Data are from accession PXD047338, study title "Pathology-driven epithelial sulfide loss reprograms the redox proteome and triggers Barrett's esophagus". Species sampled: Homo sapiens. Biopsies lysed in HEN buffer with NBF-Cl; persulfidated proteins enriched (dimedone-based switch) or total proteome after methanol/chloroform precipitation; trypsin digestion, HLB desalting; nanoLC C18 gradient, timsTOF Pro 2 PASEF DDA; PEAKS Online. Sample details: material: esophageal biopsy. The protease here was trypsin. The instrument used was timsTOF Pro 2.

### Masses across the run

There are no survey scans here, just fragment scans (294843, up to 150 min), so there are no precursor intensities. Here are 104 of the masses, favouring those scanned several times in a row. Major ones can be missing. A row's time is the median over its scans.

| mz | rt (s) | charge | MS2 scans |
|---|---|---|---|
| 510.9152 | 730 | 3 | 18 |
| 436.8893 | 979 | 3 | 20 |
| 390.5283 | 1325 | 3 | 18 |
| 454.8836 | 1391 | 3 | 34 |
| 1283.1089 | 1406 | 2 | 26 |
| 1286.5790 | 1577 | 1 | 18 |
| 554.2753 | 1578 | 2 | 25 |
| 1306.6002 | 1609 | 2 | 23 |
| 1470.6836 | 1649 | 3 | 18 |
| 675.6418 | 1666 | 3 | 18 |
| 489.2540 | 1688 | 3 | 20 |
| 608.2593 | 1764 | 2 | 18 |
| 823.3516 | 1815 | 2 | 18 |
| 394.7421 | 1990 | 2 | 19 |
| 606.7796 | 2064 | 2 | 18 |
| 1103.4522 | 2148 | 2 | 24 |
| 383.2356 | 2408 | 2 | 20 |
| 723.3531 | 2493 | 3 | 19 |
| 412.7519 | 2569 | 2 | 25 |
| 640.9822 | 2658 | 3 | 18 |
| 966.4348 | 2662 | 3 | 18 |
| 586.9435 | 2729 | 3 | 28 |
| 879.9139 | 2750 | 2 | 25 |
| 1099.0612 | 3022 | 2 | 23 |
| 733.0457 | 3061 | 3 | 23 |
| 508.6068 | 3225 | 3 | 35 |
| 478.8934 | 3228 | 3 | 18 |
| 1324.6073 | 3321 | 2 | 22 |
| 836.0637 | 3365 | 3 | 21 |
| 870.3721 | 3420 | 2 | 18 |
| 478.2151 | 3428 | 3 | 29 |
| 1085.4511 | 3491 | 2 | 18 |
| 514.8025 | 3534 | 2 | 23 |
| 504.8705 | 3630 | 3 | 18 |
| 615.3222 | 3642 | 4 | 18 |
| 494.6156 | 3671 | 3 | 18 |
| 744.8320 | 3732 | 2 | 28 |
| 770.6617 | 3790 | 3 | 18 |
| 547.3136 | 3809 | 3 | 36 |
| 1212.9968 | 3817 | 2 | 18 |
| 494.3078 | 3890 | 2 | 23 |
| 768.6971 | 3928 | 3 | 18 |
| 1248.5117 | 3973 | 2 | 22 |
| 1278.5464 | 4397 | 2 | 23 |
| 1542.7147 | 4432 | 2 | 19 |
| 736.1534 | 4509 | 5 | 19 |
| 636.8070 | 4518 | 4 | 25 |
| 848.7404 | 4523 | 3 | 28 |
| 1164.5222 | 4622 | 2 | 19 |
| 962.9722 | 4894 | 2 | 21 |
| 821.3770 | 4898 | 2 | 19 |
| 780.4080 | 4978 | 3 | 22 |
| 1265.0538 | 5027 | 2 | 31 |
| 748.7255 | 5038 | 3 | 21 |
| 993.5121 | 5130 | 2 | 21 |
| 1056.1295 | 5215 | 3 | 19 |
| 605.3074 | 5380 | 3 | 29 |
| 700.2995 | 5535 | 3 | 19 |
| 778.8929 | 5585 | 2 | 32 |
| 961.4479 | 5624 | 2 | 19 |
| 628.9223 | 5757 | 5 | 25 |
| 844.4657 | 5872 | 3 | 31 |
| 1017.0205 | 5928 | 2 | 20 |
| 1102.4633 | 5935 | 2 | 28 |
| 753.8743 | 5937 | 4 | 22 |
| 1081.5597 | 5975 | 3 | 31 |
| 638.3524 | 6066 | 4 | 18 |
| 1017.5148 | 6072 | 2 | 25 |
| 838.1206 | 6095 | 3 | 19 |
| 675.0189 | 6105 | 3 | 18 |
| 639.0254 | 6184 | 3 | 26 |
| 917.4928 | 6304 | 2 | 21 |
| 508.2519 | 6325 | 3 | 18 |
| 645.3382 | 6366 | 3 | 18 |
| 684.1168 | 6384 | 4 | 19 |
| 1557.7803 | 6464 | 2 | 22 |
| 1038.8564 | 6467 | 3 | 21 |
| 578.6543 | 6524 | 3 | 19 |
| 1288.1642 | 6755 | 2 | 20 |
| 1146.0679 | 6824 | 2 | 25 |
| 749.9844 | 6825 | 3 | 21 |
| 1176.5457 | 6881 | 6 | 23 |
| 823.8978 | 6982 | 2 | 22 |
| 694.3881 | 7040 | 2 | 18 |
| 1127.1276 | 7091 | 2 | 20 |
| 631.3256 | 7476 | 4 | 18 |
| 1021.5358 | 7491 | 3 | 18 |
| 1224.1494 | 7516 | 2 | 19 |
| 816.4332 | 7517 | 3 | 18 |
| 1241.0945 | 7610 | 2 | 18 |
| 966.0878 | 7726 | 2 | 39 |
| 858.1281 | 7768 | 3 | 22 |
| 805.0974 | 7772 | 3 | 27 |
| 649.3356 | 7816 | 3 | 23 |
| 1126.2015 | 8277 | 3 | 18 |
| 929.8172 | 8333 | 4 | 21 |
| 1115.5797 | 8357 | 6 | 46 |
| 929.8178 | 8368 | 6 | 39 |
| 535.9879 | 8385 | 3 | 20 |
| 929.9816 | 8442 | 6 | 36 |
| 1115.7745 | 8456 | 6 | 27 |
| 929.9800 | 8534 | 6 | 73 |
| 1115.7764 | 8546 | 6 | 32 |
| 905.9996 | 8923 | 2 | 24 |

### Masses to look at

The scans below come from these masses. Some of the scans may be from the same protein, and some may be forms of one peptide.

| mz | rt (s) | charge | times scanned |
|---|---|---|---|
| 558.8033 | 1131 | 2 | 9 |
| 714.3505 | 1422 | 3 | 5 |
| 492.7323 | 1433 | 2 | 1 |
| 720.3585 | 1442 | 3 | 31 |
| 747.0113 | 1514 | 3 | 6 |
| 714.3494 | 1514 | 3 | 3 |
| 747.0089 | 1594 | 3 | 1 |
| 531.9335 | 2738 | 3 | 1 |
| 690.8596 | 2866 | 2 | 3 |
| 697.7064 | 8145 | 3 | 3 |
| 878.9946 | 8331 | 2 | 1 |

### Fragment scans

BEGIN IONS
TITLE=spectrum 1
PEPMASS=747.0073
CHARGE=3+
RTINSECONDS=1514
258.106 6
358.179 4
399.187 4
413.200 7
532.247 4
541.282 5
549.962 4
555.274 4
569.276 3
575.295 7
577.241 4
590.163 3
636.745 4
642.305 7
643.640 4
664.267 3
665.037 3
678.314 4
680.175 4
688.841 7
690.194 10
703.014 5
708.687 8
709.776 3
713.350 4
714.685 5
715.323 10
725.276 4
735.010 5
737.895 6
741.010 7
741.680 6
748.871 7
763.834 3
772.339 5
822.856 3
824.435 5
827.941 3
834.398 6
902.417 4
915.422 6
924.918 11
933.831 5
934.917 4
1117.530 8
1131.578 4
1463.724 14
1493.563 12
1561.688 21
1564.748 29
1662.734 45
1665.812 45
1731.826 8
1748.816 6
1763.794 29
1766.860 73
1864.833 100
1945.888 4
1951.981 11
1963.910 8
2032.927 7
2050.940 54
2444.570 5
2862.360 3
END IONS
Hits:
1. STSVTTTSSASVTTTSNAS(+79.97)GRR: 0.20
2. STSVTTTSS(+79.97)ASVTTTSNASGRR: 0.20
3. STSVTTTSSAS(+79.97)VTTTSNASGRR: 0.15
4. STSVTTTSSASVTTTS(+79.97)NASGRR: 0.15
5. none of these: 0.30
Protein: Keratin, type I cytoskeletal 13 (KRT13, P13646) (or a close relative), a common contaminant, if the peptide is right
Identified fragments (best match):
1864.833,y18
1766.860,y18-98
2050.940,y20
1665.812,y17-98
1662.734,y16
1564.748,y16-98
1763.794,y17
1561.688,y15
1463.724,y15-98
1963.910,y19
2032.927,y20-18
688.841,y14-98^2
741.010,prec-18^3
258.106,b3-18
834.398,b9-18
772.339,y15-18^2
1945.888,y19-18
1131.578,y11-98
822.856,y16-18^2

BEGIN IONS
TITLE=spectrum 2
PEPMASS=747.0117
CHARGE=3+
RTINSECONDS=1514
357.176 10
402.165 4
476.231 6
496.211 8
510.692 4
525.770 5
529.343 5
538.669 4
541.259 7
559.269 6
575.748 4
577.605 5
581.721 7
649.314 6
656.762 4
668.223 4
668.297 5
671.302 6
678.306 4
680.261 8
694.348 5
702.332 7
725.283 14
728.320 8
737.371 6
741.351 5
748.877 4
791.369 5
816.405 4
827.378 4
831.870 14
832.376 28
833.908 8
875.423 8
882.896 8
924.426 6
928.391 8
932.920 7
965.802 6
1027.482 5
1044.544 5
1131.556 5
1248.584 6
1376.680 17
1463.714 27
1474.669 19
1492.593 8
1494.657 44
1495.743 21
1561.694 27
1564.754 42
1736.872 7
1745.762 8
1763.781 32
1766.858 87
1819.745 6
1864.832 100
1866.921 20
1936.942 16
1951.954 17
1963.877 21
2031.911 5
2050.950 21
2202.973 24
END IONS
Hits:
1. STSVTTTSSAS(+79.97)VTTTSNASGRR: 0.25
2. STSVTTTSSASVTTTSNAS(+79.97)GRR: 0.15
3. STSVTTTSSASVTTTS(+79.97)NASGRR: 0.15
4. STSVTTTSS(+79.97)ASVTTTSNASGRR: 0.10
5. none of these: 0.35
Protein: Keratin, type I cytoskeletal 13 (KRT13, P13646) (or a close relative), a common contaminant, if the peptide is right
Identified fragments (best match):
1864.832,y18
1766.858,y18-98
1564.754,y16-98
1763.781,y17
832.376,y16^2+i
1561.694,y15
1463.714,y15-98
2050.950,y20
1963.877,y19
1474.669,y14
1376.680,y14-98
831.870,y16^2
357.176,b4-18
1745.762,y17-18
932.920,y18^2
476.231,b5
924.426,y18-17^2
559.269,b6-18
525.770,y10^2

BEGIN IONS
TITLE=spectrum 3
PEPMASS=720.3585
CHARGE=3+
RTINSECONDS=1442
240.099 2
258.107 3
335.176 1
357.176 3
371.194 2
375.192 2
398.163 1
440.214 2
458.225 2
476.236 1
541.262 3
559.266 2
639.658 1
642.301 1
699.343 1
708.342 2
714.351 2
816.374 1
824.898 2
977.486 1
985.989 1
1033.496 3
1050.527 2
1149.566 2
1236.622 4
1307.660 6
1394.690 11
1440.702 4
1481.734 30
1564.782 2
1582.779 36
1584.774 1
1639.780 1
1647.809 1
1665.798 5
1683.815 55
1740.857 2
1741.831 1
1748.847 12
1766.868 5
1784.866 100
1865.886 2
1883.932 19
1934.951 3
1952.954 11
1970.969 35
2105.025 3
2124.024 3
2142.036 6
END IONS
Hits:
1. STSVTTTSSASVTTTSNASGRR: 0.90
Protein: Keratin, type I cytoskeletal 13 (KRT13, P13646) (or a close relative), a common contaminant
Identified fragments:
1784.866,y18
1683.815,y17
1582.779,y16
1970.969,y20
1481.734,y15
1883.932,y19
1394.690,y14
1952.954,y20-18
1307.660,y13
1665.798,y17-18
1766.868,y18-18
1236.622,y12
258.107,b3-18
357.176,b4-18
1033.496,y10-17
1564.782,y16-18
1050.527,y10
375.192,b4
458.225,b5-18
559.266,b6-18
714.351,prec-18^3
985.989,y20^2
977.486,y20-17^2
476.236,b5

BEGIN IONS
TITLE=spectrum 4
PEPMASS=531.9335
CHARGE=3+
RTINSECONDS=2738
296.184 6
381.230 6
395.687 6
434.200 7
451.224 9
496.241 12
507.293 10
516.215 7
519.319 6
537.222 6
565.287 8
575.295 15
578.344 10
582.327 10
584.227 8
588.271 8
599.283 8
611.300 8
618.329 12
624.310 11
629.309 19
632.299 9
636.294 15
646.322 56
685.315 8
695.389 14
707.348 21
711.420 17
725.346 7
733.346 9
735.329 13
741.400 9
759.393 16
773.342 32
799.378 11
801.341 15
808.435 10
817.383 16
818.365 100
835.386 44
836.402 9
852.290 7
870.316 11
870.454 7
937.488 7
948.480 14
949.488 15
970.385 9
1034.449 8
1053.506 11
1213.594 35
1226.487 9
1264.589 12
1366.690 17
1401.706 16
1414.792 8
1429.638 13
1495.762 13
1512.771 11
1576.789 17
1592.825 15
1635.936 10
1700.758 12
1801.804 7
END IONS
Hits:
1. KM(+15.99)QELLQT(-18.01)QDFSK: 0.85
2. none of these: 0.15
Protein: EH domain-containing protein 1 (EHD1, Q9H4M9)
Identified fragments:
818.365,y7-17
646.322,b5
835.386,y7
1213.594,b10
707.348,y6
817.383,y7-18
1401.706,y12-64
759.393,b6
949.488,y8+i
948.480,y8
496.241,y4
618.329,a5
624.310,y5
582.327,b5-64
741.400,b6-18
733.346,y12^2
870.454,b7-17
516.215,b4-17

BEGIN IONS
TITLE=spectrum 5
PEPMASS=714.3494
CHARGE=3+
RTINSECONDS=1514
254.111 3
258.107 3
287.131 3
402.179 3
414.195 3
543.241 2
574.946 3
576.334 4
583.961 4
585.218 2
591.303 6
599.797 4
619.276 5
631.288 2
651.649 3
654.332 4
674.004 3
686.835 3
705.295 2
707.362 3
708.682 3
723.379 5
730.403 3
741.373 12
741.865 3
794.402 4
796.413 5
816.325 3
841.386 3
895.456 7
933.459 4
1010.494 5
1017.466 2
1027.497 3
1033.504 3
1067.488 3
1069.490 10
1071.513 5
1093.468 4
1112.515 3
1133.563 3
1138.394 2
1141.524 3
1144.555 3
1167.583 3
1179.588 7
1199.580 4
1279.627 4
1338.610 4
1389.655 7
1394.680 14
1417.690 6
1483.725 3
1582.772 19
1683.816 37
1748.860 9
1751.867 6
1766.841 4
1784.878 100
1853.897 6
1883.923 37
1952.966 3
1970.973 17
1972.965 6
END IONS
Hits:
1. STSVT(-18.01)TTSSASVTTTSNASGRR: 0.20
2. STSVTT(-18.01)TSSASVTTTSNASGRR: 0.15
3. none of these: 0.65
Protein: Keratin, type I cytoskeletal 13 (KRT13, P13646) (or a close relative), a common contaminant, if the peptide is right
Identified fragments (best match):
1683.816,y17
1582.772,y16
1394.680,b15
741.373,y15^2
1748.860,y18-18
1766.841,y18
654.332,y13^2
933.459,y19^2
1027.497,y21^2
1952.966,y20
1033.504,y10-17
258.107,b3-18
708.682,prec-17^3

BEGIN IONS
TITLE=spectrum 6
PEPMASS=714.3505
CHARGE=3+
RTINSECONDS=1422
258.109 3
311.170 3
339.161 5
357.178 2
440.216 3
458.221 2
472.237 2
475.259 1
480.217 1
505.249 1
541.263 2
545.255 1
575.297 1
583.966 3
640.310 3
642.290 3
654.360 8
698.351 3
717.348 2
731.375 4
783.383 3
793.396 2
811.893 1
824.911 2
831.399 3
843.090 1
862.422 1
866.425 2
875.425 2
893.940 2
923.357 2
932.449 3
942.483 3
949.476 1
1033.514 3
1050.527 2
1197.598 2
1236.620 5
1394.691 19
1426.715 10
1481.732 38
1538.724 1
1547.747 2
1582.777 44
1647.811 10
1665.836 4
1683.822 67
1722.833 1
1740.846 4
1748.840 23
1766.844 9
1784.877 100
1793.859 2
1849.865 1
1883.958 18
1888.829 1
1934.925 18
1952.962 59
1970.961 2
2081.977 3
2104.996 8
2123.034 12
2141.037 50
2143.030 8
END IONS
Hits:
1. ST(-18.01)SVTTTSSASVTTTSNASGRR: 0.35
2. STS(-18.01)VTTTSSASVTTTSNASGRR: 0.25
3. S(-18.01)TSVTTTSSASVTTTSNASGRR: 0.25
Protein: Keratin, type I cytoskeletal 13 (KRT13, P13646) (or a close relative), a common contaminant
Identified fragments (best match):
1784.877,y18
1683.822,y17
1952.962,y20-18
2141.037,prec
1582.777,y16
1481.732,y15
1394.691,b15
1883.958,y19
1766.844,y18-18
339.161,b4-18
1236.620,y12
1665.836,y17-18
783.383,y16-17^2
258.109,b3
440.216,b5-18
932.449,y9-17
831.399,y8-17
942.483,y19^2
1033.514,y10-17
1970.961,y20
357.178,b4
1050.527,y10
541.263,b6-18
458.221,b5
575.297,y11^2
949.476,y9

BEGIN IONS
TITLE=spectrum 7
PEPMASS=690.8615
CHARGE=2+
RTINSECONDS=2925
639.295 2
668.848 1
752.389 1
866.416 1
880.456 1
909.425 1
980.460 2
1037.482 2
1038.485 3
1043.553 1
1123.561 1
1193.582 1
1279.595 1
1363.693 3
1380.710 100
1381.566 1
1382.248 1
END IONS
Hits:
1. TRLEQ(+0.98)EIATYR: 0.35
2. TRLEQEIATYR as its M+1 isotope: 0.15
3. none of these: 0.50
Protein: Keratin, type I cytoskeletal 13 (KRT13, P13646) (or a close relative), a common contaminant, if the peptide is right
Identified fragments (best match):
1380.710,prec
752.389,y6
1043.553,b9
1123.561,y9

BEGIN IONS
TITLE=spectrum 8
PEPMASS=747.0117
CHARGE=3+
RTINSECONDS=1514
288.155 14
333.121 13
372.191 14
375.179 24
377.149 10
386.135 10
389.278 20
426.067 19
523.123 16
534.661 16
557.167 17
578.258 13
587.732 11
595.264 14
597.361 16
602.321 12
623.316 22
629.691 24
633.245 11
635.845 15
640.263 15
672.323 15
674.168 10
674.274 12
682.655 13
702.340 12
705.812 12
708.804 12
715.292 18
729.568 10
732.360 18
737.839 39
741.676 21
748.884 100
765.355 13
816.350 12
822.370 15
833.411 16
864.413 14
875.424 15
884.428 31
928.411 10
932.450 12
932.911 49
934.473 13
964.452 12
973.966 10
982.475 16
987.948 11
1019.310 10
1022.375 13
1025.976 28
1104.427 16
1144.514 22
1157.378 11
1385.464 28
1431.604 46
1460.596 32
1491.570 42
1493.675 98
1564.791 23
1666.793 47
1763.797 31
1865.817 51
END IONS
Hits:
1. STSVTTTSSASVTTTSNAS(+79.97)GRR: 0.25
2. STSVTTTSSASVTTTS(+79.97)NASGRR: 0.20
3. STSVTTTSSAS(+79.97)VTTTSNASGRR: 0.10
4. STSVTTTSSASVTTT(+79.97)SNASGRR: 0.10
5. none of these: 0.35
Protein: Keratin, type I cytoskeletal 13 (KRT13, P13646) (or a close relative), a common contaminant, if the peptide is right
Identified fragments (best match):
932.911,y18^2
1666.793,b18-18
737.839,y14^2
1763.797,y17
1025.976,y20^2
1564.791,y16-98
732.360,y15-98^2
982.475,y19^2
833.411,y17-98^2
288.155,int. TSV
765.355,b8
928.411,y8

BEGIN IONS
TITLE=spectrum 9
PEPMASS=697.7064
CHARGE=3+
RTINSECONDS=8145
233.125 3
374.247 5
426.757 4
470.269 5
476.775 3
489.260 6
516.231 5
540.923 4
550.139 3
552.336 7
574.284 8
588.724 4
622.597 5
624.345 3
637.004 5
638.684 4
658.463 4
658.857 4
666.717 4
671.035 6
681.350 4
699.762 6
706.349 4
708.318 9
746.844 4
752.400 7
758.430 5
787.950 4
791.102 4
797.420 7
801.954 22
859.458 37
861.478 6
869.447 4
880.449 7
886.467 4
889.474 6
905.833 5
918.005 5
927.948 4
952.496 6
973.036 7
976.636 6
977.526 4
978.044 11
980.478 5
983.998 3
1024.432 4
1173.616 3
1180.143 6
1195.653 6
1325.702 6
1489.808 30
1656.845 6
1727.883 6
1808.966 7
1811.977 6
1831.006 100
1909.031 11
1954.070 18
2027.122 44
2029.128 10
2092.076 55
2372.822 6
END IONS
Hits:
1. M(+15.99)LLDIKT(-18.01)RLEQEIATYR: 0.25
2. M(+15.99)LLDIKTRLE(-18.01)QEIATYR: 0.15
3. none of these: 0.60
Protein: Keratin, type I cytoskeletal 13 (KRT13, P13646) (or a close relative), a common contaminant, if the peptide is right
Identified fragments (best match):
1831.006,y15
859.458,y14^2
1489.808,y12
801.954,y13^2
880.449,y7
752.400,y6
681.350,y11^2
476.775,b8-17^2

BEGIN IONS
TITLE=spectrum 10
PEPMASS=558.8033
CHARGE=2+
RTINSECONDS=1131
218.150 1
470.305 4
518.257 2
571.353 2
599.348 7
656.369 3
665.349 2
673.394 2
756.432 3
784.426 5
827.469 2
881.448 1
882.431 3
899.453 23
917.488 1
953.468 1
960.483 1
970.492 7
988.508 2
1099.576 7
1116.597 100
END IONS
Hits:
1. RSLLEGQDAK: 0.99
Protein: Keratin, type I cytoskeletal 13 (KRT13, P13646) (or a close relative), a common contaminant
Identified fragments:
1116.597,prec
899.453,b8
599.348,b5
970.492,b9
784.426,b7
470.305,b4
756.432,a7
882.431,b8-17
656.369,b6
571.353,a5
518.257,y5
953.468,b9-17
881.448,b8-18
218.150,y2
960.483,y9

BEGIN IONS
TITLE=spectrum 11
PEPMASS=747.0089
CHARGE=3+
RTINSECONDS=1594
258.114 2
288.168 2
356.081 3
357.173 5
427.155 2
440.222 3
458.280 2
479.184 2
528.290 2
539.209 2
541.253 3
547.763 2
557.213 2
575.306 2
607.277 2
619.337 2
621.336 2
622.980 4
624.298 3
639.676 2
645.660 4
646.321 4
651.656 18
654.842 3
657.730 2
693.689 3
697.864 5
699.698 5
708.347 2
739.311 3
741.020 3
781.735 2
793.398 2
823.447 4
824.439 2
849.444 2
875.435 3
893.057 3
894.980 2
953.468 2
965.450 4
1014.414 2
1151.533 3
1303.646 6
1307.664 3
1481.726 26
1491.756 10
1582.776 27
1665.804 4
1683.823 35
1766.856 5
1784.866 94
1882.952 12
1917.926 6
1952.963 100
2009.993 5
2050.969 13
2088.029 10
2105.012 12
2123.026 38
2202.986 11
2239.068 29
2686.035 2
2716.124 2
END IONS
Compared with scan 3, the neutral mass is about 79.95 Da heavier. The peaks in common include scan 3's y13, y15, y16, y17 and y18.
Hits:
1. S(+79.97)TSVTTTSSASVTTTSNASGRR: 0.55
2. ST(+79.97)SVTTTSSASVTTTSNASGRR: 0.20
3. STS(+79.97)VTTTSSASVTTTSNASGRR: 0.15
Protein: Keratin, type I cytoskeletal 13 (KRT13, P13646) (or a close relative), a common contaminant
Identified fragments (best match):
1952.963,y20-18
1784.866,y18
1683.823,y17
1582.776,y16
1481.726,y15
1766.856,y18-18
357.173,b4-98
1665.804,y17-18
1307.664,y13
356.081,b3
575.306,y11^2

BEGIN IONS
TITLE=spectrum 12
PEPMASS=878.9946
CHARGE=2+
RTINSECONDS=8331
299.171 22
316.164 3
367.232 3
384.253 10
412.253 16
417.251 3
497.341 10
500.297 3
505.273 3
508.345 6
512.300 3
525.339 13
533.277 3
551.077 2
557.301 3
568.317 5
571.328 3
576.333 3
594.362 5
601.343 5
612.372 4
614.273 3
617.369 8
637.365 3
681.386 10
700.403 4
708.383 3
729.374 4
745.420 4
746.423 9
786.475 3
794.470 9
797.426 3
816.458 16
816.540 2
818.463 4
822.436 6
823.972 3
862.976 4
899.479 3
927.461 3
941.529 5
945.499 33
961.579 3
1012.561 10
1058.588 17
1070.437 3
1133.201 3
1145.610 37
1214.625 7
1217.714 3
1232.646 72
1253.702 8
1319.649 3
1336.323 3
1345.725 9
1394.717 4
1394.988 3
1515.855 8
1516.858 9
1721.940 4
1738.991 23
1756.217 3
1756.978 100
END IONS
Hits:
1. IQGLISSIEAQLSELR: 0.99
Protein: Keratin, type I cytoskeletal 13 (KRT13, P13646) (or a close relative), a common contaminant
Identified fragments:
1756.978,prec
1232.646,y11
1145.610,y10
945.499,y8
299.171,b3
1058.588,y9
816.458,y7
412.253,b4
525.339,b5
497.341,a5
681.386,b7-18
1012.561,b10
1345.725,y12
1516.858,y14+i
794.470,b8-18
1515.855,y14
1253.702,b12
617.369,y5
1214.625,y11-18
822.436,y15^2
594.362,b6-18
941.529,b9
745.420,y6
612.372,b6
417.251,y3

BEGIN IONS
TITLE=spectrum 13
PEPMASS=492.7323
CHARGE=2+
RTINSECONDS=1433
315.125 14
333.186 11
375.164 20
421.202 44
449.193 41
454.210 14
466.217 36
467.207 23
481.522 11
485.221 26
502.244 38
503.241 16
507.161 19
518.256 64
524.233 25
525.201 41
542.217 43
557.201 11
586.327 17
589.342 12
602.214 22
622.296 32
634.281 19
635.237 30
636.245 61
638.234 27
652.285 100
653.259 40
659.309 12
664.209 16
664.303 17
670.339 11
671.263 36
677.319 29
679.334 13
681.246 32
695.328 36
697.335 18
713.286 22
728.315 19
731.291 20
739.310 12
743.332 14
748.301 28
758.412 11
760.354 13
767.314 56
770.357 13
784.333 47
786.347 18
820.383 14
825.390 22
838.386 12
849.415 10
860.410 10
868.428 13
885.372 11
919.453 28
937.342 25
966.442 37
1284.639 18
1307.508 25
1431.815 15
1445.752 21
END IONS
Relative to scan 10, the neutral mass is about 132.14 Da lighter. The peaks in common include that scan's y5. Shifted by that mass: that scan's b5 to 467.207 (b4 here), b6 to 524.233 (b5 here), b7 to 652.285 (b6 here), b8 to 767.314 (b7 here).
Hits:
1. SLLEGQDAK plus an aluminium ion in place of three protons (+23.958 Da), site not determined: 0.90
Protein: Keratin, type I cytoskeletal 13 (KRT13, P13646) (or a close relative), a common contaminant
Identified fragments:
652.285,b6
518.256,y5
767.314,b7
784.333,y7
449.193,b4-18
653.259,y6-18
671.263,y6
524.233,b5
467.207,b4
634.281,b6-18

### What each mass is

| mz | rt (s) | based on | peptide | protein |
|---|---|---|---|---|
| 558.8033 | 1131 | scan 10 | RSLLEGQDAK | KRT13 (or a close relative), a contaminant |
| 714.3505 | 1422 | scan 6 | ST(-18.01)SVTTTSSASVTTTSNASGRR (site uncertain) | KRT13 (or a close relative), a contaminant |
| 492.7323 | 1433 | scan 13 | SLLEGQDAK + an aluminium ion in place of three protons (+23.958 Da) (site open) | KRT13 (or a close relative), a contaminant |
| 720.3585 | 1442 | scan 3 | STSVTTTSSASVTTTSNASGRR | KRT13 (or a close relative), a contaminant |
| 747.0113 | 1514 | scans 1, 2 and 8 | STSVTTTSSAS(+79.97)VTTTSNASGRR (only a guess) | KRT13 (or a close relative), a contaminant, if the peptide is right |
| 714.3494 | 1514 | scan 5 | STSVT(-18.01)TTSSASVTTTSNASGRR (only a guess) | KRT13 (or a close relative), a contaminant, if the peptide is right |
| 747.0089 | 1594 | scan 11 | S(+79.97)TSVTTTSSASVTTTSNASGRR (site uncertain) | KRT13 (or a close relative), a contaminant |
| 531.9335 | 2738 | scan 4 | KM(+15.99)QELLQT(-18.01)QDFSK | EHD1 |
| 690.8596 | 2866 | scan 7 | TRLEQ(+0.98)EIATYR (only a guess) | KRT13 (or a close relative), a contaminant, if the peptide is right |
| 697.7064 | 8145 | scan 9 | M(+15.99)LLDIKT(-18.01)RLEQEIATYR (only a guess) | KRT13 (or a close relative), a contaminant, if the peptide is right |
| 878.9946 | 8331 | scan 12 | IQGLISSIEAQLSELR | KRT13 (or a close relative), a contaminant |

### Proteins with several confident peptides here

- Scans 3, 6, 10, 11, 12 and 13: 4 peptides of Keratin, type I cytoskeletal 13 (KRT13, P13646), a common contaminant. These scans cover residues 363-378, 406-415 and 430-451 of its 458 residues. 2 of the peptides could also come from a close relative. Scans 1, 2, 5, 7, 8 and 9 may belong here too.